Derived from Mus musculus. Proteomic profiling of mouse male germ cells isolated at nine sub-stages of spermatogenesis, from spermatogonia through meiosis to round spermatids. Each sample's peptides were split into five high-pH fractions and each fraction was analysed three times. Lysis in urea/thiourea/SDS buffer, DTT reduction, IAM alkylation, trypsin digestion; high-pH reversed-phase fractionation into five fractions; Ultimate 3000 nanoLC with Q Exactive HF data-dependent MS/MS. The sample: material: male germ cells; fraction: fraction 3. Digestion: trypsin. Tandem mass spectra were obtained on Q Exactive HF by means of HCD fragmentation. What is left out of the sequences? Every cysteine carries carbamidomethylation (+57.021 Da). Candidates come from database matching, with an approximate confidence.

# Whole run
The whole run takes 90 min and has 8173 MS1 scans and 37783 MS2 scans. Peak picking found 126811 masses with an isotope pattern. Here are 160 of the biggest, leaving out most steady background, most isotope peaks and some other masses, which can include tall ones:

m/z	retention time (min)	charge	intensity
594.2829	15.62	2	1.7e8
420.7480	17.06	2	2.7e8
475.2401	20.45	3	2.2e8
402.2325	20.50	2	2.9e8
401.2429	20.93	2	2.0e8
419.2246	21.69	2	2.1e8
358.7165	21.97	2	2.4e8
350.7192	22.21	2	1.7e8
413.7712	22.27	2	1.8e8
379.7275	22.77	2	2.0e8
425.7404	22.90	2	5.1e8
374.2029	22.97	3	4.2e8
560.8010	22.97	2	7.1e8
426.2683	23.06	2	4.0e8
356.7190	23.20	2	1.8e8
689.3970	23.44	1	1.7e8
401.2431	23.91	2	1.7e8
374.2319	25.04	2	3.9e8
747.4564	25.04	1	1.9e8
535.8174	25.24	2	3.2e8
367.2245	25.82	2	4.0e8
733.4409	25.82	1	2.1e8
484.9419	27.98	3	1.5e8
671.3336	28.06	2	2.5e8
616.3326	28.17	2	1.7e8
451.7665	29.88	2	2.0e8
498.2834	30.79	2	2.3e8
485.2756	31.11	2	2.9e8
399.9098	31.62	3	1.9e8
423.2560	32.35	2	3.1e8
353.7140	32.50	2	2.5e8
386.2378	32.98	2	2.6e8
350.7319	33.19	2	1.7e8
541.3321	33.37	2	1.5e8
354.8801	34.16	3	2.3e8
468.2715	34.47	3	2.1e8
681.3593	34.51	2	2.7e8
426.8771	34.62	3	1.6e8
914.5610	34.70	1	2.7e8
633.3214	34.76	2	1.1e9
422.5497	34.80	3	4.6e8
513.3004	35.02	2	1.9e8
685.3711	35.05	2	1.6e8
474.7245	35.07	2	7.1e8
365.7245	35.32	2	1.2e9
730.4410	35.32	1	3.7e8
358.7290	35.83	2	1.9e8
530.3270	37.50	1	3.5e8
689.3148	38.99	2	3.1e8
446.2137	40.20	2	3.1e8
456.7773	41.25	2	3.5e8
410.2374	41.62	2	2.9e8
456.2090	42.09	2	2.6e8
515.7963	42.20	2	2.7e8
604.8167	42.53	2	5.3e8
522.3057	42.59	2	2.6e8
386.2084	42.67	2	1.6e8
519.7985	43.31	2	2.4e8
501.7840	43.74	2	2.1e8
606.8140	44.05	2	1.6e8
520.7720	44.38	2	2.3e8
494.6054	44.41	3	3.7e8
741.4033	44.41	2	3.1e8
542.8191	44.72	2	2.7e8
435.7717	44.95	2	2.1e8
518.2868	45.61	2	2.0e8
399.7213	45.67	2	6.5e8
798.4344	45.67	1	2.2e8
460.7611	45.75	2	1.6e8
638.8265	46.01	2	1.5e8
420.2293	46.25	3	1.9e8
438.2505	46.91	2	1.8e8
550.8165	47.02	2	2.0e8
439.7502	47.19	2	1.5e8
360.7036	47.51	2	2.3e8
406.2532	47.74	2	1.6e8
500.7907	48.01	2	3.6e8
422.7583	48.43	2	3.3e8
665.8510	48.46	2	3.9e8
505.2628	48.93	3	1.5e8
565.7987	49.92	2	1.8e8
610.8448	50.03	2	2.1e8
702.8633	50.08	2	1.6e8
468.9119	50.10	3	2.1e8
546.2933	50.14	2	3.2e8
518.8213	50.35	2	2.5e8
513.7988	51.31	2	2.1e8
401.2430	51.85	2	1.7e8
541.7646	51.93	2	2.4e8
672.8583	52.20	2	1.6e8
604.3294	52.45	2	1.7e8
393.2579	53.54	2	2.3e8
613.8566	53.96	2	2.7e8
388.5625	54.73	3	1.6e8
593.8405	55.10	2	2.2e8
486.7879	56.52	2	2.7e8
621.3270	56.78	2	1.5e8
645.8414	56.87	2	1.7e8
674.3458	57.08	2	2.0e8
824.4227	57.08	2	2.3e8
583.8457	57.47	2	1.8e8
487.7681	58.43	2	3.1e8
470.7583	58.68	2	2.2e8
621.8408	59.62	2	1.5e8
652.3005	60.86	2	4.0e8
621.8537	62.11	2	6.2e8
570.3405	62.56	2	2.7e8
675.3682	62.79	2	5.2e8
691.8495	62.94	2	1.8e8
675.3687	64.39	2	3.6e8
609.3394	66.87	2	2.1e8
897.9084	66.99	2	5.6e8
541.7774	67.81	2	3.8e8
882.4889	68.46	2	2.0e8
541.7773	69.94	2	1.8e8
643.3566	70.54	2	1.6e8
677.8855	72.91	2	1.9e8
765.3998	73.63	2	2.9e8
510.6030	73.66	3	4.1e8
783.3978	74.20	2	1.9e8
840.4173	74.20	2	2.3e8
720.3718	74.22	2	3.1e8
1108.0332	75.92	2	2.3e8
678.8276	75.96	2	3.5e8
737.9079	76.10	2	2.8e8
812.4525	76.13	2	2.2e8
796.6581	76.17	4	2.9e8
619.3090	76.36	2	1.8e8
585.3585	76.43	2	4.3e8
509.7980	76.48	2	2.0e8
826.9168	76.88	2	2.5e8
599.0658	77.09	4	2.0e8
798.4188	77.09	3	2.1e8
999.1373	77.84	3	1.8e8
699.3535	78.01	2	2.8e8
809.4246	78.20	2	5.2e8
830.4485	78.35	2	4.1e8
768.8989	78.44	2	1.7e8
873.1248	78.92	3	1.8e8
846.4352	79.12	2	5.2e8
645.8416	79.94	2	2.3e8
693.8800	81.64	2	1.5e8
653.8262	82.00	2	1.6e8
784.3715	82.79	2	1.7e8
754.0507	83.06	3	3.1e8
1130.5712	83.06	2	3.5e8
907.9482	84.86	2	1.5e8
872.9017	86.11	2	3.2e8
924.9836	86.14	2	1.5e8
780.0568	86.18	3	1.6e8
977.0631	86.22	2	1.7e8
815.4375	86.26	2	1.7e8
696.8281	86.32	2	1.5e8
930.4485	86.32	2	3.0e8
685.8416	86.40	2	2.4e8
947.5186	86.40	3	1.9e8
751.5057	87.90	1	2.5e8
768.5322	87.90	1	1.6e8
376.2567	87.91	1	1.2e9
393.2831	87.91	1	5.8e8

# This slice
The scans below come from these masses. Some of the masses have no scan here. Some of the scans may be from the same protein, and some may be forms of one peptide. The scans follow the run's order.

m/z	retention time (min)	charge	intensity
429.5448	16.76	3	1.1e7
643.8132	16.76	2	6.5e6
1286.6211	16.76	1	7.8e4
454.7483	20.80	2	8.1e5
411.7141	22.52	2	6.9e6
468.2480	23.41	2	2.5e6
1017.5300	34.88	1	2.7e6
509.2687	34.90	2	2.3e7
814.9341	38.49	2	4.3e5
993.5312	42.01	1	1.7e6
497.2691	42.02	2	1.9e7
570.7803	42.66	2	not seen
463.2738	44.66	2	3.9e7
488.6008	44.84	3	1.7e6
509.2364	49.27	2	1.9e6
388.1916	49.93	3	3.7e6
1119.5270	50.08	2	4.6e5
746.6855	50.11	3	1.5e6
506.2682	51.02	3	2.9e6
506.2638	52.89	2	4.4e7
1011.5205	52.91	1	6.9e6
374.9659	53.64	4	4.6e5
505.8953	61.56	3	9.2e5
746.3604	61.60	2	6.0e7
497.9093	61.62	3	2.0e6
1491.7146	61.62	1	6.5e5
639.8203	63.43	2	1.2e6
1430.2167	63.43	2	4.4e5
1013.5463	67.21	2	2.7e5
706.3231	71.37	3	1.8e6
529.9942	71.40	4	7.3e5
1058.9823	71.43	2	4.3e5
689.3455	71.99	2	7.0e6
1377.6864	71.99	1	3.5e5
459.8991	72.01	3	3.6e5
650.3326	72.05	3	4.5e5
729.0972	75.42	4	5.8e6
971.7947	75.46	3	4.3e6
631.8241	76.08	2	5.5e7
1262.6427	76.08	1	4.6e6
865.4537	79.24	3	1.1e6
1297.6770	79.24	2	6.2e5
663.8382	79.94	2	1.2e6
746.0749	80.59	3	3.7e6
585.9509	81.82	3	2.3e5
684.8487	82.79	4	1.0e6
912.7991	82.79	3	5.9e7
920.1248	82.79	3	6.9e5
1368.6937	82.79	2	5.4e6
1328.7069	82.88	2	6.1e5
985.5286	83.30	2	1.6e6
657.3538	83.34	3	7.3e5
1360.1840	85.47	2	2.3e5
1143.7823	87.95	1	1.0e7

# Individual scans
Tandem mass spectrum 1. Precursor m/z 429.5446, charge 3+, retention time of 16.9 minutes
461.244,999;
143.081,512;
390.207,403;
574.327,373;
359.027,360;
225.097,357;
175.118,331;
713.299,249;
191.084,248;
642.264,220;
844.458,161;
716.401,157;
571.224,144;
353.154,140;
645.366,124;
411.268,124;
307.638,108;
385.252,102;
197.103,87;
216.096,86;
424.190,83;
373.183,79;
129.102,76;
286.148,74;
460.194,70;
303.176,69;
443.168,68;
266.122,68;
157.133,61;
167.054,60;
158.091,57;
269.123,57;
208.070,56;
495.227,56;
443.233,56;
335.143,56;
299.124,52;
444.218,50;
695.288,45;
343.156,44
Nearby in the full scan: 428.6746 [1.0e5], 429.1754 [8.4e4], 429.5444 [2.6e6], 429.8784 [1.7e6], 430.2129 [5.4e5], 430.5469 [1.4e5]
Explained peaks: int(AA) = 143.081, y1-17 = 158.091, y1 = 175.118, a2 = 191.084, int(SH-28) = 197.103, int(SQ) = 216.096, int(SH) = 225.097, int(HQ) = 266.122, y2-17 = 286.148, y2 = 303.176, int(SHQ-18) = 335.143, int(SHQ) = 353.154, y3-17 = 373.183, y3 = 390.207, int(SHQA) = 424.190, b4 = 443.168, y4-18 = 443.233, y4-17 = 444.218, y4 = 461.244, b5 = 571.224, y5 = 574.327, b6 = 642.264, y6 = 645.366, b7-18 = 695.288, b7 = 713.299, y7 = 716.401, y8 = 844.458
Match: SMSHQAAIASQR - 0.99
Source protein: Vacuolar protein sorting-associated protein 26B (Vps26b, Q8C0E2)

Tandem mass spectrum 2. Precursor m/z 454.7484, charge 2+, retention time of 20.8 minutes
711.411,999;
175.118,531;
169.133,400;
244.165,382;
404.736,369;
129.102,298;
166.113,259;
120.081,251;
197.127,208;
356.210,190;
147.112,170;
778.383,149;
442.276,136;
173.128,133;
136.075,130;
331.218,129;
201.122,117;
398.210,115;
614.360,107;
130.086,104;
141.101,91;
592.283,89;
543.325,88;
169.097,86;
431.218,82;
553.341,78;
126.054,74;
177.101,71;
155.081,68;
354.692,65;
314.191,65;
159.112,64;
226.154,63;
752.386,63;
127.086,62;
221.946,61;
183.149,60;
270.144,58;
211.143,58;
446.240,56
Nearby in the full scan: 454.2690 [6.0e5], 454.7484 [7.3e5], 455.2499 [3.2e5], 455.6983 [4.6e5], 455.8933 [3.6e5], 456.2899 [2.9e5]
Explained peaks: imm Y = 136.075, a2 = 173.128, y1 = 175.118, b2 = 201.122, y2-17 = 314.191, y2 = 331.218, y5^2 = 354.692, y6^2 = 398.210, y3 = 446.240, y4-17 = 592.283, y6-17 = 778.383
Match: ISVYDRR - 0.99
Source protein: Transmembrane 9 superfamily member (Tm9sf5, A2AFI6)
Apparently also in the isolation window: VPPATPVAR (2+, m/z 454.27): b2 = 197.127, y4 = 442.276, y5 = 543.325, y6 = 614.360, y7 = 711.411

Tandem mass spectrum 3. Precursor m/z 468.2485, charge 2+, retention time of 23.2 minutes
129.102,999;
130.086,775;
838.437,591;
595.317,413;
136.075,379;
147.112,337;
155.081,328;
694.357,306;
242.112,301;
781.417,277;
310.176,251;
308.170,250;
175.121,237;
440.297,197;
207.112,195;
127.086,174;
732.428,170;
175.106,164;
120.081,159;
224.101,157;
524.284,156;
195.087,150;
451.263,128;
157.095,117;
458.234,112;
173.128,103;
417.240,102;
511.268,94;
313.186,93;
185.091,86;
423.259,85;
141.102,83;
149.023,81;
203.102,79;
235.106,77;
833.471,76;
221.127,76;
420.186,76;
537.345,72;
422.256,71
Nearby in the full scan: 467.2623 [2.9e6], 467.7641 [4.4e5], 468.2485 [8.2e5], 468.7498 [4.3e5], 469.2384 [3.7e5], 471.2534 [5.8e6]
Explained peaks: a2 = 127.086, imm Y = 136.075, b2 = 155.081, b3-18 = 224.101, b3 = 242.112, y4 = 524.284, y5 = 595.317, y7 = 781.417, y8 = 838.437
Match: PGSVAYVSR - 0.99
Source protein: ATP-citrate synthase (Acly, Q91V92)

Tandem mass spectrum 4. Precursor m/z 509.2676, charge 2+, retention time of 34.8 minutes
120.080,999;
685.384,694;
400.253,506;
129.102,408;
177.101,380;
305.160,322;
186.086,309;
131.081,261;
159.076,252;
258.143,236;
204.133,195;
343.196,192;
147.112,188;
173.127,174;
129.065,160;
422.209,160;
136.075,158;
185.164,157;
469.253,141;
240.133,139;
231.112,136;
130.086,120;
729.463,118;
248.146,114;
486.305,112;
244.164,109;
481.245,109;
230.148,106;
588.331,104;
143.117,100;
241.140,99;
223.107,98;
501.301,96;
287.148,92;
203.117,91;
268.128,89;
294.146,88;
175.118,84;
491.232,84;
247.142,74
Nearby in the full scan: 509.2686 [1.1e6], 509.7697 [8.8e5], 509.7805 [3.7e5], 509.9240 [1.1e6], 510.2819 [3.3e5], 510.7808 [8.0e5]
Explained peaks: imm F = 120.080, b2 = 129.065, y1-18 = 129.102, y1-17 = 130.086, y1 = 147.112, b3 = 186.086, y2 = 204.133, y7^2 = 343.196, y4 = 400.253, y5 = 501.301, y6 = 588.331, y7 = 685.384
Match: GAGFPSTPVGK - 0.99
Source protein: Protein LSM14 homolog B (Lsm14b, Q8CGC4)

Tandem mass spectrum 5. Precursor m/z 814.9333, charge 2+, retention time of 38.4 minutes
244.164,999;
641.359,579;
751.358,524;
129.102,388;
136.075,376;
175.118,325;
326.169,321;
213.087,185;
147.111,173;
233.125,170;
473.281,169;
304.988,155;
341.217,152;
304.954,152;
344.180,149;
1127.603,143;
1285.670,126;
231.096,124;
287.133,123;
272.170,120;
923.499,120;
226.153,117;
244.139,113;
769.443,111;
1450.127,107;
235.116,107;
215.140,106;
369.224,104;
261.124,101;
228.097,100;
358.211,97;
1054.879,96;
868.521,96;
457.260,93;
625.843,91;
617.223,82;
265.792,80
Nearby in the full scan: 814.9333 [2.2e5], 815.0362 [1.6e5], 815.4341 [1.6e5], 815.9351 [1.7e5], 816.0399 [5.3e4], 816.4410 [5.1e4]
Explained peaks: y1-18 = 129.102, y1 = 147.111, b2-18 = 213.087, int(TI) = 215.140, y2-18 = 226.153, b2 = 231.096, y2 = 244.164, int(SAQ) = 287.133, b3-18 = 326.169, b3 = 344.180, y3 = 358.211, y6 = 641.359, y7 = 769.443, y8 = 868.521, y10 = 1127.603, y12 = 1285.670
Match: ETISAQMVKPSVNPK - 0.99
Source protein: Histone-lysine N-methyltransferase, H3 lysine-36 specific (Nsd1, O88491)

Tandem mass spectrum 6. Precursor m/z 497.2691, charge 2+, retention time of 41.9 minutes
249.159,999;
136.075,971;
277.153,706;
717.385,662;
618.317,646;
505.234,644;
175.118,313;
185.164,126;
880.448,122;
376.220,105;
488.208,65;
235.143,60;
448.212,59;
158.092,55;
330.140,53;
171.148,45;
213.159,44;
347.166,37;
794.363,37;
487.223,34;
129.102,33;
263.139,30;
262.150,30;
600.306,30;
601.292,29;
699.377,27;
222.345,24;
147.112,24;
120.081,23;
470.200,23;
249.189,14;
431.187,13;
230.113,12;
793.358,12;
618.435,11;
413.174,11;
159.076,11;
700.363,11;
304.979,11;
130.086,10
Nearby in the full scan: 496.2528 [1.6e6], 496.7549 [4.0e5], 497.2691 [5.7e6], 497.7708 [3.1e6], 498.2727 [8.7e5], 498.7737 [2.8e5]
Explained peaks: imm Y = 136.075, y1-17 = 158.092, int(GT) = 159.076, y1 = 175.118, int(VI-28) = 185.164, int(VI) = 213.159, int(YV-28) = 235.143, a2 = 249.159, int(YV) = 263.139, b2 = 277.153, y3-17 = 330.140, y3 = 347.166, b3 = 376.220, y4-17 = 431.187, y4 = 448.212, y5-18 = 487.223, y5-17 = 488.208, y5 = 505.234, y6-18 = 600.306, y6-17 = 601.292, y6 = 618.317, y7-18 = 699.377, y7-17 = 700.363, y7 = 717.385, y8 = 880.448
Match: LYVIGTGDR - 0.99
Source protein: NudC domain-containing protein 1 (Nudcd1, Q6PIP5)

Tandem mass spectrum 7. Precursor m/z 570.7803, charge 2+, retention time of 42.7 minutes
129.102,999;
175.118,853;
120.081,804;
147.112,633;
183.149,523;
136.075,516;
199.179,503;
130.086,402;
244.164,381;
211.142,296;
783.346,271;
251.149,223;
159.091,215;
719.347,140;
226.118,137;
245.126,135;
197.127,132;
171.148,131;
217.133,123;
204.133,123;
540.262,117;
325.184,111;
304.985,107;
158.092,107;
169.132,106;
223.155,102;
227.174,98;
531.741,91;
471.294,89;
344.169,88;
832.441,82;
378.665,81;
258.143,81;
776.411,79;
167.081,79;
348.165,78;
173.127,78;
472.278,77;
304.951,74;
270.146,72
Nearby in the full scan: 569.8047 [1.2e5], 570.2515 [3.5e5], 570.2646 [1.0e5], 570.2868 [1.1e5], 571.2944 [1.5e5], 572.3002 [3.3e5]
Explained peaks: none
Match: no reliable match

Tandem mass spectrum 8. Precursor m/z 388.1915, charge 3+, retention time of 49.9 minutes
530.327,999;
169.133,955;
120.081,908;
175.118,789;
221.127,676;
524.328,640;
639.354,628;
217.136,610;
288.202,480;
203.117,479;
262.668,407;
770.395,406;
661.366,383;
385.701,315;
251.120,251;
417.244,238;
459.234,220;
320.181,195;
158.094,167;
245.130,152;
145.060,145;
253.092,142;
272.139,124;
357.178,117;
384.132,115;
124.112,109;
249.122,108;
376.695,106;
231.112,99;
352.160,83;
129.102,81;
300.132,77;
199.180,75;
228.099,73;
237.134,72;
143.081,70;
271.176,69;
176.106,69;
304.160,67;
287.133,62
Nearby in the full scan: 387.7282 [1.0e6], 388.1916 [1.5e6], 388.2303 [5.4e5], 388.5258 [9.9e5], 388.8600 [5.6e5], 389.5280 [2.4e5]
Explained peaks: imm F = 120.081, b2 = 145.060, y1-17 = 158.094, y1 = 175.118, int(TF-28) = 221.127, b3-18 = 228.099, int(TF-18) = 231.112, int(HV) = 237.134, int(TF) = 249.122, int(DH) = 253.092, y4^2 = 262.668, y2-17 = 271.176, y2 = 288.202, y5^2 = 320.181, int(DHV) = 352.160, y6-18^2 = 376.695, int(MDH) = 384.132, y6^2 = 385.701, y7^2 = 459.234, y4 = 524.328, y5 = 639.354, y6 = 770.395
Match: GSTFMDHVLR - 0.99
Source protein: ATP-citrate synthase (Acly, Q91V92)

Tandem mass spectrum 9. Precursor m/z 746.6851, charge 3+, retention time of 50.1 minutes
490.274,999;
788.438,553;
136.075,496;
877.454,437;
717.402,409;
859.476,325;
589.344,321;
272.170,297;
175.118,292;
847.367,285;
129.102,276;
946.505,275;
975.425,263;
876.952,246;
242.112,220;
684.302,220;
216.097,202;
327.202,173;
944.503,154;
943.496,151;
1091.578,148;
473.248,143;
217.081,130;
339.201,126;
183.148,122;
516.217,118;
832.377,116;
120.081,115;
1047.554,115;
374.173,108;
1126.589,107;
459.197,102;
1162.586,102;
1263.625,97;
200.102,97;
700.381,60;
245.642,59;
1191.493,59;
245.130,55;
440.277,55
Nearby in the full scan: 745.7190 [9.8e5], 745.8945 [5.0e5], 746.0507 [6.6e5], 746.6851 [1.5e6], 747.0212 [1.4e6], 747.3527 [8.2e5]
Explained peaks: imm F = 120.081, imm Y = 136.075, y1 = 175.118, int(AQ) = 200.102, int(TD) = 217.081, int(PF) = 245.130, y4^2 = 245.642, b4 = 459.197, y4-17 = 473.248, y4 = 490.274, b5 = 516.217, y5 = 589.344, b7 = 684.302, y6-17 = 700.381, y6 = 717.402, y7 = 788.438, b8 = 847.367, y8 = 859.476, y9 = 946.505, b9 = 975.425, y10 = 1047.554, y11 = 1162.586, b11 = 1191.493, y12 = 1263.625
Match: TGYHGPAYQTDTSAAQVPFAR - 0.99
Source protein: Scm-like with four MBT domains protein 2 (Sfmbt2, Q5DTW2)

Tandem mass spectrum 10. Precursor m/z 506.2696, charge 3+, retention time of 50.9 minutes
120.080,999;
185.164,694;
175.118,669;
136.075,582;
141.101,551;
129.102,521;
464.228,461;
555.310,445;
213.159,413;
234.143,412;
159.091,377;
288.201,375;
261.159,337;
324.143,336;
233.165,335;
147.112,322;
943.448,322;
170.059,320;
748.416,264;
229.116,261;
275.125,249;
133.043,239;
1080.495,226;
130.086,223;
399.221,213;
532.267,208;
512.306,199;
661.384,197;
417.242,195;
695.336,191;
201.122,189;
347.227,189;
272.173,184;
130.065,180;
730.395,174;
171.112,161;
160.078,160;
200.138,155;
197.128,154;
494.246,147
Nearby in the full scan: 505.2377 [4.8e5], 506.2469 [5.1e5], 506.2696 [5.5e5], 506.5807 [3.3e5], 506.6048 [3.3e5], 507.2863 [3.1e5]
Explained peaks: y1-18 = 129.102, y1-17 = 130.086, imm C(cam) = 133.043, y1 = 147.112, a2 = 185.164, b2 = 213.159, y2 = 234.143, y3 = 347.227, y10-18^2 = 494.246, b5 = 512.306, y7 = 661.384, y8 = 748.416
Match: VLLDAPCSGTGVISK - 0.99
Source protein: 28S rRNA (cytosine-C(5))-methyltransferase (Nop2, Q922K7)

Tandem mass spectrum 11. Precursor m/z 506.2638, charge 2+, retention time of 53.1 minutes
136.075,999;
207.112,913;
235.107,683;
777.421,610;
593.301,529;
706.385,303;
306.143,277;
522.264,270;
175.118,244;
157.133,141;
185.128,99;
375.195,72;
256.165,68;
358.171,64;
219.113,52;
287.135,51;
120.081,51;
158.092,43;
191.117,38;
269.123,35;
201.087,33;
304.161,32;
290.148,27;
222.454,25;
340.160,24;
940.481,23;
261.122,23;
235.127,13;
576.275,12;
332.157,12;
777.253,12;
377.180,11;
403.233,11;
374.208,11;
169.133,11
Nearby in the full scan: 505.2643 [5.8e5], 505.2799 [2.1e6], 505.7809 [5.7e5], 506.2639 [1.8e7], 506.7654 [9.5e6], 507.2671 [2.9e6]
Explained peaks: imm F = 120.081, imm Y = 136.075, int(AL-28) = 157.133, y1-17 = 158.092, y1 = 175.118, int(AL) = 185.128, int(AF-28) = 191.117, int(AE) = 201.087, a2 = 207.112, int(AF) = 219.113, b2 = 235.107, int(ALA) = 256.165, y2-17 = 287.135, int(AFA) = 290.148, y2 = 304.161, b3 = 306.143, y3-17 = 358.171, y3 = 375.195, int(ALAF) = 403.233, y4 = 522.264, y5-17 = 576.275, y5 = 593.301, y6 = 706.385, y7 = 777.421, y8 = 940.481
Match: AYALAFAER - 0.99
Source protein: Peroxisomal multifunctional enzyme type 2 (Hsd17b4, P51660)

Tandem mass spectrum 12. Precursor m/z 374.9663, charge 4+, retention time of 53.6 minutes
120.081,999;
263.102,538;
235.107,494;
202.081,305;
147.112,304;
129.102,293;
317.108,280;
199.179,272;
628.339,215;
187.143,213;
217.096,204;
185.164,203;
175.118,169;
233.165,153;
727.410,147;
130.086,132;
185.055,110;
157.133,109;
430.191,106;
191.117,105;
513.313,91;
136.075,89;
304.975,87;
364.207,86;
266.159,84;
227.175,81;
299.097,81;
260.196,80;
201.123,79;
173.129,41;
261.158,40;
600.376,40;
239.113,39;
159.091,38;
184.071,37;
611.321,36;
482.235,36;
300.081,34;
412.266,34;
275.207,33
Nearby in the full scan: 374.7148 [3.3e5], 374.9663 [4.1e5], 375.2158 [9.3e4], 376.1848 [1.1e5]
Explained peaks: y1-18 = 129.102, y1-17 = 130.086, y1 = 147.112, b2-18 = 184.071, b2-17 = 185.055, b2 = 202.081, y2 = 275.207, b3-18 = 299.097, b3-17 = 300.081, b3 = 317.108, y6^2 = 364.207, y3 = 412.266, b4 = 430.191, int(DTHK) = 482.235, y4 = 513.313, b11^2 = 611.321, y5 = 628.339, y6 = 727.410
Match: NSDLLLLVDTHKK with an M+1 precursor - 0.99
Source protein: Protein GOLM2 (Golm2, Q6P2L7)

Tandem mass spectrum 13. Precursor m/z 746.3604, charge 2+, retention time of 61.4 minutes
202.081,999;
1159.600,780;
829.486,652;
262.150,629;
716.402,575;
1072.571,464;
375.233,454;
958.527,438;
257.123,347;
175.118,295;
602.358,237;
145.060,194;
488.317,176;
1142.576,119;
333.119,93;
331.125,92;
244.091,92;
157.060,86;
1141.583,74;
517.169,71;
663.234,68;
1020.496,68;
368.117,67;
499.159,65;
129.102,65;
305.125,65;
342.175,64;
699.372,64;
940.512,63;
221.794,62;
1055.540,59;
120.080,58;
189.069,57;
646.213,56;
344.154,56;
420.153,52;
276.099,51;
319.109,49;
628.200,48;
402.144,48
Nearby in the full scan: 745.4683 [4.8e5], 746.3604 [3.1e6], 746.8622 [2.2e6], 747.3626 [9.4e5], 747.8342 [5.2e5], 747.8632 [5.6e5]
Explained peaks: b2 = 145.060, y1 = 175.118, int(GM) = 189.069, b3 = 202.081, int(NE) = 244.091, y2 = 262.150, int(GMS) = 276.099, a4 = 305.125, int(SNE) = 331.125, b4 = 333.119, int(LNN) = 342.175, y3 = 375.233, b5-18 = 402.144, b5 = 420.153, y4 = 488.317, b6-17 = 517.169, y5 = 602.358, b7-17 = 646.213, b7 = 663.234, y6-17 = 699.372, y6 = 716.402, y7 = 829.486, y8-18 = 940.512, y8 = 958.527, y9-17 = 1055.540, y9 = 1072.571, y10-18 = 1141.583, y10-17 = 1142.576, y10 = 1159.600
Match: SGGMSNELNNIISR - 0.99
Source protein: ATP-citrate synthase (Acly, Q91V92)

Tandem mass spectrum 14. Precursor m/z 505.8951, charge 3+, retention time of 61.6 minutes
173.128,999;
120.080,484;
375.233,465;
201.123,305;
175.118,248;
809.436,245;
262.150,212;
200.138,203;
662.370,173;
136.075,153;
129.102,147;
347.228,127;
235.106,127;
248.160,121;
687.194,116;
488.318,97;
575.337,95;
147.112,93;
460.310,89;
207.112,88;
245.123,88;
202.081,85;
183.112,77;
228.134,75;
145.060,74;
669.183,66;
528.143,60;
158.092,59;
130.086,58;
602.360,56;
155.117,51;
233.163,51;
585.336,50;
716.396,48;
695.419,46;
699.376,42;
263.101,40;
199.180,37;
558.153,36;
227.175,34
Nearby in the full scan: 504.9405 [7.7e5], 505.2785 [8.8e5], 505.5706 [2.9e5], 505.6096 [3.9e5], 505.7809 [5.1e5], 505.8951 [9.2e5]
Relative to scan 13, this peptide measures about 23.96 Da heavier. Recurring here: that scan's b2, b3, y1, y2, y3, y4, y5 and y6. Moved by the same mass: that scan's b7 to 687.194.
Explained peaks: b2 = 145.060, y1-17 = 158.092, y1 = 175.118, b3 = 202.081, y2-17 = 245.123, y2 = 262.150, y3 = 375.233, y4 = 488.318, y5-17 = 585.336, y5 = 602.360, b7-18 = 669.183, b7 = 687.194, y6-17 = 699.376, y6 = 716.396
Match: SGGMSNELNNIISR + an aluminium ion in place of three protons (+23.958 Da) (site open) - 0.90
Source protein: ATP-citrate synthase (Acly, Q91V92)

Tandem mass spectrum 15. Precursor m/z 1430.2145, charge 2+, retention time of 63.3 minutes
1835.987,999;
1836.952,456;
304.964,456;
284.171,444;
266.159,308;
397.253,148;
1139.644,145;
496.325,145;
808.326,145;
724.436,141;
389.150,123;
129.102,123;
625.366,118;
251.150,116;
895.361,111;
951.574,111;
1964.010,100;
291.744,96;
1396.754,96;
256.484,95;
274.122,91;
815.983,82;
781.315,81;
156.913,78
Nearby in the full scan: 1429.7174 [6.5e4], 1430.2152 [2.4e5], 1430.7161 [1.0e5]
Explained peaks: y1-18 = 129.102, int(LH) = 251.150, y2-18 = 266.159, b2 = 274.122, y2 = 284.171, b3 = 389.150, y3 = 397.253, y4 = 496.325, y5 = 625.366, y6 = 724.436, b7 = 808.326, b8 = 895.361, y9 = 951.574, y11 = 1139.644, y13 = 1396.754, y17 = 1835.987
Match: ICDFSNASKPQTIQESTGGIVEVLHK with an M+1 precursor - 0.99
Source protein: Peroxisomal multifunctional enzyme type 2 (Hsd17b4, P51660)

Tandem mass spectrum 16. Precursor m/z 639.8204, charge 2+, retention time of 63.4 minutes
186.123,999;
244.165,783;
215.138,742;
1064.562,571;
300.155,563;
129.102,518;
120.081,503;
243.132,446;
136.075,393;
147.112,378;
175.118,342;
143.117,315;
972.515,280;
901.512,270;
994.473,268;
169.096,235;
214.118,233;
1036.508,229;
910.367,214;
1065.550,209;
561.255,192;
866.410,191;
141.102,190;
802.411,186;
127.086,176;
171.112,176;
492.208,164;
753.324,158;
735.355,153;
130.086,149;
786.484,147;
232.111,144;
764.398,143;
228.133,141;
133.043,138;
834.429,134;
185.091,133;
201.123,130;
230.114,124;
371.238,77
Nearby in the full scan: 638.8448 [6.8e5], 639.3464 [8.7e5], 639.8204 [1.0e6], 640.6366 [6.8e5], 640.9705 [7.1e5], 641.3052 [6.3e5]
Explained peaks: y1-18 = 129.102, y1-17 = 130.086, y1 = 147.112, a2 = 215.138, b2 = 243.132, b3 = 300.155, y6 = 753.324, y7-64 = 802.411, y7 = 866.410, y9-64 = 972.515, y9 = 1036.508
Match: LEGLLQM(ox)AMEK - 0.75; alternatively LEGLLQMAM(ox)EK - 0.25
The peaks do not settle the modification site.
Source protein: PNMA family member 6E (Pnma6e, A0A140LIU8)

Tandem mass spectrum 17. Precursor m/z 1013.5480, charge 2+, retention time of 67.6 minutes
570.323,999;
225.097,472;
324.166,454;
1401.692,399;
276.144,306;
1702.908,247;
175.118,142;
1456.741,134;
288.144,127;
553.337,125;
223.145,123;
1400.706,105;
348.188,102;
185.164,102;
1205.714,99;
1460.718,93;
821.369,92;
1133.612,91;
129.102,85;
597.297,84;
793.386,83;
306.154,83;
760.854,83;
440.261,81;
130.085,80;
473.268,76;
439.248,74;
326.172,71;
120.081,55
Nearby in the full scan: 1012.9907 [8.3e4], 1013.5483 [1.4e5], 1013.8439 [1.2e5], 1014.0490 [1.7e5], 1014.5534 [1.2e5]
Explained peaks: y1-18 = 129.102, y1-17 = 130.085, b2 = 225.097, b3-18 = 306.154, b3 = 324.166, y5 = 473.268, y6 = 570.323, b8 = 821.369, y12 = 1205.714, b14 = 1456.741, y17 = 1702.908
Match: HSVPDEGVPLLAQLPPTAGK - 0.90
Source protein: Tuftelin-interacting protein 11 (Tfip11, Q9ERA6)

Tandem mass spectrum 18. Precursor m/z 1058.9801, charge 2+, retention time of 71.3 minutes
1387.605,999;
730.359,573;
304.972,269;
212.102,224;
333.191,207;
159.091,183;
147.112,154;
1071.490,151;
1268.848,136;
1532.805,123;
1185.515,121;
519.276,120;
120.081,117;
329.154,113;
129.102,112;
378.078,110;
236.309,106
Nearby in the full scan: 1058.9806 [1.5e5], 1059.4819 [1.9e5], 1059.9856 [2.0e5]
Explained peaks: imm F = 120.081, y1-18 = 129.102, y1 = 147.112, imm W = 159.091, int(PN) = 212.102, b3 = 329.154, y2 = 333.191, y3 = 519.276, y5 = 730.359, b9 = 1071.490, b12 = 1387.605
Match: RGDFIHVMDNSDPNWWK - 0.90
Source protein: Growth factor receptor-bound protein 2 (Grb2, Q60631)

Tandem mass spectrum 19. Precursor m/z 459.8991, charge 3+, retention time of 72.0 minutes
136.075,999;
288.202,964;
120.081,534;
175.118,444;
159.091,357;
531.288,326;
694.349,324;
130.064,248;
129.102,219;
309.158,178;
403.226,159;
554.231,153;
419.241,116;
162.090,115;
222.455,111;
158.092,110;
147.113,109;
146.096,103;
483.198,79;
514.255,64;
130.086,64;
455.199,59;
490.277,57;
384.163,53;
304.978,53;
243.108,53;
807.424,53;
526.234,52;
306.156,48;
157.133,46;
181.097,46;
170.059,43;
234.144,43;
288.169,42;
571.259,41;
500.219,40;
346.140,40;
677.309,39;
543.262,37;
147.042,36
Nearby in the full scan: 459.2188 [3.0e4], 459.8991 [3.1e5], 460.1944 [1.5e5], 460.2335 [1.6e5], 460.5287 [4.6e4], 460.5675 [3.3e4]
Explained peaks: imm Y = 136.075, y1-17 = 158.092, imm W = 159.091, y1 = 175.118, b3 = 243.108, y2 = 288.202, y3 = 403.226, b5-17 = 483.198, b5 = 500.219, y4-17 = 514.255, y4 = 531.288, a6 = 543.262, b6-17 = 554.231, b6 = 571.259, y5 = 694.349, y6 = 807.424
Match: AGNWAAIYQDIR - 0.99
Source protein: Tyrosine-protein phosphatase non-receptor type 1 (Ptpn1, P35821)

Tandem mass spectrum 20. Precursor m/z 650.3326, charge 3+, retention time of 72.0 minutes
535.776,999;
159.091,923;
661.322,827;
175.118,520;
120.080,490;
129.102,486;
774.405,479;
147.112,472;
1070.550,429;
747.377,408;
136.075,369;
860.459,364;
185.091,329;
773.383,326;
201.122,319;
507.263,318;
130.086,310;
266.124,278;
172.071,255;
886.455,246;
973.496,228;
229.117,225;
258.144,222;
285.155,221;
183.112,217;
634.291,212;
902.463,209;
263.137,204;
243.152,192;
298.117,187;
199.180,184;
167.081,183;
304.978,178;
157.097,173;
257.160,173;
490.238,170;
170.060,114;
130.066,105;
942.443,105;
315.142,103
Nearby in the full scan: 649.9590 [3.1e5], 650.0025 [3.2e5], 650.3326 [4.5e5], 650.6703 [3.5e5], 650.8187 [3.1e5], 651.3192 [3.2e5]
Explained peaks: int(GV-28) = 129.102, int(GV) = 157.097, imm W = 159.091, y1 = 175.118, y2-17 = 257.160, int(IGS) = 258.144, b2 = 266.124, int(WQ) = 315.142, y10-18^2 = 535.776, b6 = 634.291, y7 = 661.322, b7 = 747.377, y8 = 774.405, b8 = 860.459, y9 = 902.463
Match: HQPAEALIWQIGSGEGVR with an M+1 precursor - 0.90
Source protein: Kinase suppressor of Ras 1 (Ksr1, Q61097)

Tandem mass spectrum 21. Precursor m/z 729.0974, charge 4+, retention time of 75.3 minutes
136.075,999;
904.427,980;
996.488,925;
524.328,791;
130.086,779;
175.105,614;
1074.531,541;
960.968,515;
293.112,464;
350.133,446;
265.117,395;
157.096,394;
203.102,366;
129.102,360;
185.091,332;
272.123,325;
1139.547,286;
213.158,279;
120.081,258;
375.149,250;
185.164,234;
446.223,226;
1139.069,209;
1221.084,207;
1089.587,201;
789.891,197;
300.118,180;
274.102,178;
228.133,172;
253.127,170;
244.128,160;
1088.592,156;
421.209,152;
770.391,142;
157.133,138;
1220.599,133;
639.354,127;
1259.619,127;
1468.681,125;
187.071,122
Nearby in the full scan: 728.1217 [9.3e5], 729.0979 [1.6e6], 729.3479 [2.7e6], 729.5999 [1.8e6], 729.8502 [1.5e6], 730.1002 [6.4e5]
Relative to scan 8, the neutral mass is about 1750.81 Da heavier. The peaks in common include scan 8's y4, y5 and y6.
Explained peaks: imm F = 120.081, int(GV-28) = 129.102, imm Y = 136.075, int(GV) = 157.096, a2 = 175.105, b2-18 = 185.091, int(VL-28) = 185.164, int(EG) = 187.071, b2 = 203.102, int(VL) = 213.158, int(GVA) = 228.133, int(YE-28) = 265.117, int(DGV) = 272.123, int(TDG) = 274.102, int(YE) = 293.112, b3-18 = 300.118, int(YEG) = 350.133, b4 = 375.149, y4 = 524.328, y5 = 639.354, y6 = 770.391, y13^2 = 789.891, y16^2 = 904.427, y17^2 = 960.968, y18^2 = 996.488, y20^2 = 1074.531, y11 = 1259.619
Match: TTDGVYEGVAIGGDRYPGSTFMDHVLR - 0.99
Source protein: ATP-citrate synthase (Acly, Q91V92)

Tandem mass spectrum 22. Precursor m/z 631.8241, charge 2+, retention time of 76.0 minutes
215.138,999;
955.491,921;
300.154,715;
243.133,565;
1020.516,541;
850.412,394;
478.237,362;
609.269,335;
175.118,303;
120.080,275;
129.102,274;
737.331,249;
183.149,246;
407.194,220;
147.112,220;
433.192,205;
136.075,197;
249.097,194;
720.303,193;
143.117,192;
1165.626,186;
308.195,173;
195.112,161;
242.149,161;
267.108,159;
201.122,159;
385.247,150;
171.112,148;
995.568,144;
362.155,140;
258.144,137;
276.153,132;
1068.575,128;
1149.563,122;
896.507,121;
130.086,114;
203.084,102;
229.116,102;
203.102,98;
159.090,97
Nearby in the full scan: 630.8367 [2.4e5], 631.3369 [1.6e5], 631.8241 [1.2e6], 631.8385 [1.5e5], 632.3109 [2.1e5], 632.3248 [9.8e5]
Explained peaks: y1-18 = 129.102, y1-17 = 130.086, int(GL-28) = 143.117, y1 = 147.112, int(GL) = 171.112, int(MA) = 203.084, a2 = 215.138, int(LQ) = 242.149, b2 = 243.133, y2-18 = 258.144, y2 = 276.153, b3 = 300.154, y3 = 407.194, y5 = 609.269, y6-17 = 720.303, y6 = 737.331, y7 = 850.412, y9 = 1020.516, y10 = 1149.563
Match: LEGLLQMAMEK - 0.99
Source protein: PNMA family member 6E (Pnma6e, A0A140LIU8)

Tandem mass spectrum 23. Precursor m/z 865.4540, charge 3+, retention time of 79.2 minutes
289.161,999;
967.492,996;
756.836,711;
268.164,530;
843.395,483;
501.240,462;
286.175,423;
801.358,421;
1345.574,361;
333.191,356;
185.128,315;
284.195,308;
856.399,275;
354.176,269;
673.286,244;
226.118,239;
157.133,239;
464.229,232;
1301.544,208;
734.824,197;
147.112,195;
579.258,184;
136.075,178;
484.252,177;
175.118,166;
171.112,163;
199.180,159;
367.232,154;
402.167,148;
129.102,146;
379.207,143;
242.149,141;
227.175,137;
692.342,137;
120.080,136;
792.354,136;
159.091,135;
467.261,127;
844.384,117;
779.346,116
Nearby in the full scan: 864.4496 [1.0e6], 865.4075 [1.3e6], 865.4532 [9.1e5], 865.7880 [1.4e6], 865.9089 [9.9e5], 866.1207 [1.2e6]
Explained peaks: imm F = 120.080, b2 = 171.112, y1 = 175.118, b3 = 284.195, y2 = 289.161, int(PQQ) = 354.176, int(IPQQ) = 467.261, y8^2 = 484.252, y4 = 501.240, y8 = 967.492
Match: VALVEFADNLNQSLIPQQIPN(deam)NR - 0.85
Source protein: PNMA family member 6E (Pnma6e, A0A140LIU8) (or a close relative)

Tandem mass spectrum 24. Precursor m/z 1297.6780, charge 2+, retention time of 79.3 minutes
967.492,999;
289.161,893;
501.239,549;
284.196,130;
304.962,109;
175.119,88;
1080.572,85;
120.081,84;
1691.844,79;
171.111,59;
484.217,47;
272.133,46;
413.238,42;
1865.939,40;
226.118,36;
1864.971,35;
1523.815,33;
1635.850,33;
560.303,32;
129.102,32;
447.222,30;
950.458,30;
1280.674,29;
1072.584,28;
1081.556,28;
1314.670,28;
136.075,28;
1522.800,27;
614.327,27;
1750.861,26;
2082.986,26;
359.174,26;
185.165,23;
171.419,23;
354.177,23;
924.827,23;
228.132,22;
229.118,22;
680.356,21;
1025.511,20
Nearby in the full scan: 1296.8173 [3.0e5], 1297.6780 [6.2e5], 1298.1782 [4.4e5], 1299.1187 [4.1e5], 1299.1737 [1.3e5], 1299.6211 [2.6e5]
The same neutral mass as scan 23, in a different charge state and at about the same time. Shared peaks include scan 23's b2, b3, y1, y2, y4 and y8.
Explained peaks: imm F = 120.081, b2 = 171.111, y1 = 175.119, int(PQ) = 226.118, int(NL) = 228.132, int(VE) = 229.118, y2-17 = 272.133, b3 = 284.196, y2 = 289.161, int(PQQ) = 354.177, int(ALVE) = 413.238, int(VEFA) = 447.222, y4-17 = 484.217, y4 = 501.239, y5 = 614.327, y8-17 = 950.458, y8 = 967.492, b10 = 1072.584, y9 = 1080.572, y11 = 1280.674, b12 = 1314.670, y13 = 1522.800, y13 13C = 1523.815, y14 = 1635.850, y16 = 1864.971
Match: VALVEFADNLNQSLIPQQIPN(deam)NR - 0.95
Source protein: PNMA family member 6E (Pnma6e, A0A140LIU8) (or a close relative)

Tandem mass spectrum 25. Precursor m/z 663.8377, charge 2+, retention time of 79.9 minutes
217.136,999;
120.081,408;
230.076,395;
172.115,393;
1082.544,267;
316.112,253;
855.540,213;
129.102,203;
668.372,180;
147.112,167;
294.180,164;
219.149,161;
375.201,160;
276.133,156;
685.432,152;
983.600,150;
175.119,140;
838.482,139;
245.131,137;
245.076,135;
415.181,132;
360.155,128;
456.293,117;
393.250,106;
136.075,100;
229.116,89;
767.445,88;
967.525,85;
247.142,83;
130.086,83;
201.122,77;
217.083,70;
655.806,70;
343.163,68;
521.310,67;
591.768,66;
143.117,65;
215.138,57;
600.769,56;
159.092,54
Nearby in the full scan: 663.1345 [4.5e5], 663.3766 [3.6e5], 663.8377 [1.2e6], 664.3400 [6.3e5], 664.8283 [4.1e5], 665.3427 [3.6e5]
Explained peaks: imm F = 120.081, y1-18 = 129.102, y1-17 = 130.086, y1 = 147.112, int(LD-28) = 201.122, int(DE-28) = 217.083, a2 = 217.136, int(VF-28) = 219.149, int(LD) = 229.116, int(DE) = 245.076, b2 = 245.131, int(VF) = 247.142, int(FQ) = 276.133, y2 = 294.180, int(DEA) = 316.112, b3 = 360.155, int(VFQ) = 375.201, y3 = 393.250, int(DEAV) = 415.181, y4 = 521.310, y5 = 668.372, y6 = 767.445, y7 = 838.482, y8 = 967.525, y9 = 1082.544
Match: MLDEAVFQVFK - 0.99
Source protein: Neuron navigator 1 (Nav1, Q8CH77)

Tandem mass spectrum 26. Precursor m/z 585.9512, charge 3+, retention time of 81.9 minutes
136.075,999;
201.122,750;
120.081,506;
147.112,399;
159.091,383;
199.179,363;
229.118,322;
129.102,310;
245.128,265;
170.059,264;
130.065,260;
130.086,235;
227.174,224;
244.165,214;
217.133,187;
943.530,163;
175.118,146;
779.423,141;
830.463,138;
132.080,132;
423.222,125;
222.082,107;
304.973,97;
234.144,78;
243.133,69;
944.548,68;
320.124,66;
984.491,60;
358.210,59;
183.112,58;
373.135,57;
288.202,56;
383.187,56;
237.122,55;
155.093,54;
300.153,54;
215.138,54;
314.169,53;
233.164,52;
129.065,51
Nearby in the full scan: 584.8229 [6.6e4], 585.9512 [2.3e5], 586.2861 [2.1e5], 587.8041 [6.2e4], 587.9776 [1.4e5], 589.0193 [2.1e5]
Explained peaks: imm F = 120.081, y1-18 = 129.102, y1-17 = 130.086, imm Y = 136.075, y1 = 147.112, int(LL-28) = 199.179, a2 = 201.122, int(LL) = 227.174, b2 = 229.118, y2 = 234.144, b3 = 300.153, int(GDF) = 320.124, b4-18 = 383.187, y7 = 779.423
Match: DLATYYSYGDFLLSK - 0.90
Source protein: 28S rRNA (cytosine-C(5))-methyltransferase (Nop2, Q922K7)

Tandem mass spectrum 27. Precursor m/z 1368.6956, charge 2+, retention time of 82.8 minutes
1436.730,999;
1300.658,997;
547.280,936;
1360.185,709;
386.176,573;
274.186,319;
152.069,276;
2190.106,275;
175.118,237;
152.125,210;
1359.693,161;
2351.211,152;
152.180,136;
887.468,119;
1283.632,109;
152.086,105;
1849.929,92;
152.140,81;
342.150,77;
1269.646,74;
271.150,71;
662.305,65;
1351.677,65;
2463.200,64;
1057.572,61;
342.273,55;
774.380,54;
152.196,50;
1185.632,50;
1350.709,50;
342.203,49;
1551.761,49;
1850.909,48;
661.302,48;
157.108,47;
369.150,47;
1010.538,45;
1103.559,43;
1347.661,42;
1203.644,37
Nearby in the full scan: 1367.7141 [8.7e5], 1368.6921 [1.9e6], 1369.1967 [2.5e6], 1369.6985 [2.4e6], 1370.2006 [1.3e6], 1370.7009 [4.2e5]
Explained peaks: y1-18 = 157.108, y1 = 175.118, b2 = 271.150, y2 = 274.186, b3-17 = 369.150, b3 = 386.176, y5 = 547.280, b5 = 661.302, y6 = 662.305, b6 = 774.380, b7 = 887.468, b9 = 1057.572, y10 = 1103.559, b10 = 1185.632, b11-17 = 1283.632, b11 = 1300.658, prec-18^2 = 1359.693, prec-17^2 = 1360.185, y13 = 1436.730, y14 = 1551.761, y17 = 1849.929, b19 = 2190.106, y21 = 2351.211, b22 = 2463.200
Match: RNDFQLIGIQDGYLSLLQDSGEVR - 0.99
Source protein: Eukaryotic translation initiation factor 5A-1 (Eif5a, P63242)

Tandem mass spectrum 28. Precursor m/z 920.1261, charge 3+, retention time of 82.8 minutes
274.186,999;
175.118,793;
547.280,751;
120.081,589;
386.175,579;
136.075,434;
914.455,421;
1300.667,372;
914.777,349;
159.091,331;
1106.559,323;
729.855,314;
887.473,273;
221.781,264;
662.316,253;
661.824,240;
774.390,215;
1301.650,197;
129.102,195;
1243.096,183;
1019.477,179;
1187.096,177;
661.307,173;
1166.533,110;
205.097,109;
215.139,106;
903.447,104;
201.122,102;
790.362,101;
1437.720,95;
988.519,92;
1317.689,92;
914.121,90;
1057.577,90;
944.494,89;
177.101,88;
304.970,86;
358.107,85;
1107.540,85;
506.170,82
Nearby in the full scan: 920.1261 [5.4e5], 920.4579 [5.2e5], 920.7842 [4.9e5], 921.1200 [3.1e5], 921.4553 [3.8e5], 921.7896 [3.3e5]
Against scan 27, the neutral mass is about 21.98 Da heavier. Recurring here: that scan's b5, b6, b7, b9, y1, y2, y5 and y6.
Explained peaks: imm F = 120.081, imm Y = 136.075, y1 = 175.118, int(LS) = 201.122, y2 = 274.186, b3 = 386.175, y5 = 547.280, b5 = 661.307, b11^2 = 661.824, y6 = 662.316, b6 = 774.390, y7 = 790.362, b7 = 887.473, y8 = 903.447, prec-18^3 = 914.121, prec-17^3 = 914.455, b8 = 944.494, b9 = 1057.577, b19^2 = 1106.559, y21^2 = 1187.096, b22^2 = 1243.096, y23^2 = 1301.650
Match: RNDFQLIGIQDGYLSLLQDSGEVR + a sodium ion in place of a proton (+21.982 Da) (site open) - 0.90
Source protein: Eukaryotic translation initiation factor 5A-1 (Eif5a, P63242)

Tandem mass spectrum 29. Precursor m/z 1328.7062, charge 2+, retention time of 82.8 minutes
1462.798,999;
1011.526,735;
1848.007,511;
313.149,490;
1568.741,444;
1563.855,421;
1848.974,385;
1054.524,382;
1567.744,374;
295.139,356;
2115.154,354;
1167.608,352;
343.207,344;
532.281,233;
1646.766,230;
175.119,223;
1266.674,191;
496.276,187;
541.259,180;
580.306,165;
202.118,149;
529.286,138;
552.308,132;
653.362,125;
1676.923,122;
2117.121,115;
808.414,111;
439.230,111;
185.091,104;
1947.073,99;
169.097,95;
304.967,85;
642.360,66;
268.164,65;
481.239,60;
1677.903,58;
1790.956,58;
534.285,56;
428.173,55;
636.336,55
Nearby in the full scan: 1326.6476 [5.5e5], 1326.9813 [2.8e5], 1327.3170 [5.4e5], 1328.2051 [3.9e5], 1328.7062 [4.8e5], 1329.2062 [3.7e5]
Explained peaks: int(PA) = 169.097, y1 = 175.119, int(PS) = 185.091, int(PAV) = 268.164, int(PSQ-18) = 295.139, int(PSQ) = 313.149, y3 = 343.207, int(DPSQ) = 428.173, int(PAVGN) = 439.230, int(PSQPA) = 481.239, y4 = 529.286, b5 = 541.259, int(PAVGNL) = 552.308, int(PSQPAV) = 580.306, y5 = 642.360, b8 = 808.414, y9 = 1054.524, y10 = 1167.608, y11 = 1266.674, y13 = 1462.798, y14 = 1563.855, y15 = 1676.923, y16 = 1790.956, y17 = 1848.007, y18 = 1947.073, y20 = 2115.154
Match: LDPSQPAVGNLTPVVLGPEELWPAR with an M+1 precursor - 0.99
Source protein: Caspase-9 (Casp9, Q8C3Q9)

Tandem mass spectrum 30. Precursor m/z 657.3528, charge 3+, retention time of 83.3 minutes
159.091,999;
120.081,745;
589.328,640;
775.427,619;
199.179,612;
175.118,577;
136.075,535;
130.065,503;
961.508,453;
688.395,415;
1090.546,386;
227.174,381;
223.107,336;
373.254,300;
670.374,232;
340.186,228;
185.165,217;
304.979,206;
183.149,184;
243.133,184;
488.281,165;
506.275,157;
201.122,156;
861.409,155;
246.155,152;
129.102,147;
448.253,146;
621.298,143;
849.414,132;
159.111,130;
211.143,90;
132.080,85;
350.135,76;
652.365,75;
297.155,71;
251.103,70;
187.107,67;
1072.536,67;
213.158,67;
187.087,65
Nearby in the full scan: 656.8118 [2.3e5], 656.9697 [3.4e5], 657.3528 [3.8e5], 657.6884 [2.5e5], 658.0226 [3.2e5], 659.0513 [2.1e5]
Explained peaks: imm W = 159.091, int(SV-28) = 159.111, y1 = 175.118, int(PL-28) = 183.149, int(SV) = 187.107, a2 = 199.179, int(VT) = 201.122, int(PL) = 211.143, b2 = 227.174, int(LE) = 243.133, int(PLE) = 340.186, y3 = 373.254, y4 = 488.281, y5 = 589.328, b6-18 = 652.365, b6 = 670.374, y6 = 688.395, y7 = 775.427, y8 = 961.508, y9-18 = 1072.536, y9 = 1090.546
Match: LILESNPLEWSVTDVVR - 0.99
Source protein: Scm-like with four MBT domains protein 2 (Sfmbt2, Q5DTW2)

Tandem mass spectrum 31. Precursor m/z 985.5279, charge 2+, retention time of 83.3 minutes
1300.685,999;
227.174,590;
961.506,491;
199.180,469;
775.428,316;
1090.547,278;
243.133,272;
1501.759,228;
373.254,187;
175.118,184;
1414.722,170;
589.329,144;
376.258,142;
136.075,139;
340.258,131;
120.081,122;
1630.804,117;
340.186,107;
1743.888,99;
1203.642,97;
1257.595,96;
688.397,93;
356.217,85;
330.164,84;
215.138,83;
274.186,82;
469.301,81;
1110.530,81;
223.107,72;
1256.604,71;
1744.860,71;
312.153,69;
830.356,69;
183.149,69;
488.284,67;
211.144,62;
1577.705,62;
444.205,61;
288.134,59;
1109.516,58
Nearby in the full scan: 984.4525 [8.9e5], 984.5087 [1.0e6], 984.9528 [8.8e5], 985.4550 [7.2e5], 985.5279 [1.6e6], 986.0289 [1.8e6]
Same neutral mass as scan 30, at another charge and at about the same time. The peaks in common include that scan's y1, y3, y4, y5, y6, y7, y8 and y9.
Explained peaks: y1 = 175.118, int(PL-28) = 183.149, a2 = 199.180, int(PL) = 211.144, int(LE-28) = 215.138, b2 = 227.174, int(LE) = 243.133, y2 = 274.186, int(LES-18) = 312.153, int(LES) = 330.164, int(PLE) = 340.186, b3 = 340.258, int(ILE) = 356.217, y3 = 373.254, int(LESN) = 444.205, b4 = 469.301, y4 = 488.284, y5 = 589.329, y6 = 688.397, y7 = 775.428, y8 = 961.506, y9 = 1090.547, y10 = 1203.642, y11 = 1300.685, y12 = 1414.722, y13 = 1501.759, y14 = 1630.804, y15 = 1743.888
Match: LILESNPLEWSVTDVVR - 0.99
Source protein: Scm-like with four MBT domains protein 2 (Sfmbt2, Q5DTW2)

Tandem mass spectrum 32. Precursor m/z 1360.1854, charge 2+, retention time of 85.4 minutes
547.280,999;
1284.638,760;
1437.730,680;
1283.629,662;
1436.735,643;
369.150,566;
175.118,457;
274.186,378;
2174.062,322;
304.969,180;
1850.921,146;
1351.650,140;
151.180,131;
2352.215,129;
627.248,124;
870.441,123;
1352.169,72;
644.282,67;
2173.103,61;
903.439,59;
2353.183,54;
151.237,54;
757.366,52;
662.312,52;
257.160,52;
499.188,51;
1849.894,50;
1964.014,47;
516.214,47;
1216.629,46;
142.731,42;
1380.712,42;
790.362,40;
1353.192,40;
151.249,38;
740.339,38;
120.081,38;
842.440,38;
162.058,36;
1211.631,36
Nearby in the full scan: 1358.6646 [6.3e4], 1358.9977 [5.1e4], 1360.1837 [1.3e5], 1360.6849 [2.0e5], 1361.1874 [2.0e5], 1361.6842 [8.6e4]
Relative to scan 27, the neutral mass is about 17.02 Da lighter. Recurring here: scan 27's y1, y2, y5, y6, y13 and y17. Shifted by that mass: scan 27's b3 to 369.150, b5 to 644.282, b6 to 757.366, b7 to 870.441, b11 to 1283.629.
Explained peaks: imm F = 120.081, y1 = 175.118, y2-17 = 257.160, y2 = 274.186, b3 = 369.150, b4-17 = 499.188, b4 = 516.214, y5 = 547.280, b5-17 = 627.248, b5 = 644.282, y6 = 662.312, b6-17 = 740.339, b6 = 757.366, y7 = 790.362, b7 = 870.441, y8 = 903.439, y11 = 1216.629, b11 = 1283.629, b11 13C = 1284.638, prec-17^2 = 1351.650, y13 = 1436.735, y13 13C = 1437.730, y17 = 1849.894, b19 = 2173.103
Match: RN(-nh3)DFQLIGIQDGYLSLLQDSGEVR - 0.70
Source protein: Eukaryotic translation initiation factor 5A-1 (Eif5a, P63242), if the peptide is right

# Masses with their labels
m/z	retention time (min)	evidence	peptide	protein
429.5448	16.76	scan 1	SMSHQAAIASQR	Vps26b
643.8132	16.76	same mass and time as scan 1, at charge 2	SMSHQAAIASQR	Vps26b
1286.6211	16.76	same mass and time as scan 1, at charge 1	SMSHQAAIASQR	Vps26b
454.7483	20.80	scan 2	ISVYDRR	Tm9sf5
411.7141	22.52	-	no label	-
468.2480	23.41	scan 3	PGSVAYVSR	Acly
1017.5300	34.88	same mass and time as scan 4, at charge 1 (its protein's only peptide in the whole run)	GAGFPSTPVGK	Lsm14b (rests on one peptide)
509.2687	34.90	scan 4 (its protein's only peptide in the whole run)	GAGFPSTPVGK	Lsm14b (rests on one peptide)
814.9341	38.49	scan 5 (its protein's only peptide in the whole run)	ETISAQMVKPSVNPK	Nsd1 (rests on one peptide)
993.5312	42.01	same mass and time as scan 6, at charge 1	LYVIGTGDR	Nudcd1
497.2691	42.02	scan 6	LYVIGTGDR	Nudcd1
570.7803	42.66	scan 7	no label	-
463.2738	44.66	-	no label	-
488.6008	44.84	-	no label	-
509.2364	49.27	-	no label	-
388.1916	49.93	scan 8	GSTFMDHVLR	Acly
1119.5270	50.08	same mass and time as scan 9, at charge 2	TGYHGPAYQTDTSAAQVPFAR	Sfmbt2
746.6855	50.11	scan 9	TGYHGPAYQTDTSAAQVPFAR	Sfmbt2
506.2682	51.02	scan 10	VLLDAPCSGTGVISK	Nop2
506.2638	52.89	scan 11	AYALAFAER	Hsd17b4
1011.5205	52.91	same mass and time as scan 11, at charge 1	AYALAFAER	Hsd17b4
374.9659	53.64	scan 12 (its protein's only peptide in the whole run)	NSDLLLLVDTHKK with an M+1 precursor	Golm2 (rests on one peptide)
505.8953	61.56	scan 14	SGGMSNELNNIISR plus an aluminium ion in place of three protons (+23.958 Da), site not determined	Acly
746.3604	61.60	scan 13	SGGMSNELNNIISR	Acly
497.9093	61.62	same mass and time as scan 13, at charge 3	SGGMSNELNNIISR	Acly
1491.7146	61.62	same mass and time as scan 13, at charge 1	SGGMSNELNNIISR	Acly
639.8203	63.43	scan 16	LEGLLQM(ox)AMEK (site uncertain)	Pnma6e
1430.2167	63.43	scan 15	ICDFSNASKPQTIQESTGGIVEVLHK with an M+1 precursor	Hsd17b4
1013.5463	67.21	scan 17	HSVPDEGVPLLAQLPPTAGK	Tfip11
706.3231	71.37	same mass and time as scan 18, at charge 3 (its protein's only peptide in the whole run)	RGDFIHVMDNSDPNWWK	Grb2 (rests on one peptide)
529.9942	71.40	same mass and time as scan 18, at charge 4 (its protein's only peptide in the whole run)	RGDFIHVMDNSDPNWWK	Grb2 (rests on one peptide)
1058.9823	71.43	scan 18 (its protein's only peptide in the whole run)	RGDFIHVMDNSDPNWWK	Grb2 (rests on one peptide)
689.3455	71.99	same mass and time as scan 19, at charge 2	AGNWAAIYQDIR	Ptpn1
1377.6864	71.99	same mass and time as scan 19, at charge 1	AGNWAAIYQDIR	Ptpn1
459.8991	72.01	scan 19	AGNWAAIYQDIR	Ptpn1
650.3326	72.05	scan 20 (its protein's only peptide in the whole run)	HQPAEALIWQIGSGEGVR with an M+1 precursor	Ksr1 (rests on one peptide)
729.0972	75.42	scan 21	TTDGVYEGVAIGGDRYPGSTFMDHVLR	Acly
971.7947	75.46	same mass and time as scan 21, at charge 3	TTDGVYEGVAIGGDRYPGSTFMDHVLR	Acly
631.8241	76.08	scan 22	LEGLLQMAMEK	Pnma6e
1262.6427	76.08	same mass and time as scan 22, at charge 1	LEGLLQMAMEK	Pnma6e
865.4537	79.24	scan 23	VALVEFADNLNQSLIPQQIPN(deam)NR	Pnma6e (or a close relative)
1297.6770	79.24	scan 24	VALVEFADNLNQSLIPQQIPN(deam)NR	Pnma6e (or a close relative)
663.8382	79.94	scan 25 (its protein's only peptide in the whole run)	MLDEAVFQVFK	Nav1 (rests on one peptide)
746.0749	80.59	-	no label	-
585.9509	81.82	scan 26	DLATYYSYGDFLLSK	Nop2
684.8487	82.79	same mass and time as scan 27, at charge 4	RNDFQLIGIQDGYLSLLQDSGEVR	Eif5a
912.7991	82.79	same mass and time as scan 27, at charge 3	RNDFQLIGIQDGYLSLLQDSGEVR	Eif5a
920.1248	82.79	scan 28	RNDFQLIGIQDGYLSLLQDSGEVR plus a sodium ion in place of a proton (+21.982 Da), site not determined	Eif5a
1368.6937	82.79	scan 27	RNDFQLIGIQDGYLSLLQDSGEVR	Eif5a
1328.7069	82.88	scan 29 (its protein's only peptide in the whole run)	LDPSQPAVGNLTPVVLGPEELWPAR with an M+1 precursor	Casp9 (rests on one peptide)
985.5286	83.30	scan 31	LILESNPLEWSVTDVVR	Sfmbt2
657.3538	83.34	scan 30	LILESNPLEWSVTDVVR	Sfmbt2
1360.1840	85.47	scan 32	RN(-nh3)DFQLIGIQDGYLSLLQDSGEVR (uncertain)	Eif5a, if the peptide is right
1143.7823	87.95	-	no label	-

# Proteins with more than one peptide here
- Scans 3, 8, 13, 14 and 21: 4 peptides of ATP-citrate synthase (Acly, Q91V92). These scans cover residues 644-693 of its 1091 residues.
- Scans 9, 30 and 31: 2 peptides of Scm-like with four MBT domains protein 2 (Sfmbt2, Q5DTW2). These scans cover residues 780-800 and 859-875 of its 938 residues.
- Scans 10 and 26: 2 peptides of 28S rRNA (cytosine-C(5))-methyltransferase (Nop2, Q922K7). These scans cover residues 258-272 and 442-456 of its 793 residues.
- Scans 11 and 15: 2 peptides of Peroxisomal multifunctional enzyme type 2 (Hsd17b4, P51660). These scans cover residues 24-32 and 276-301 of its 735 residues.
- Scans 16, 22, 23 and 24: 2 peptides of PNMA family member 6E (Pnma6e, A0A140LIU8). These scans cover residues 72-94 and 546-556 of its 765 residues. 1 of the peptides could also come from a close relative.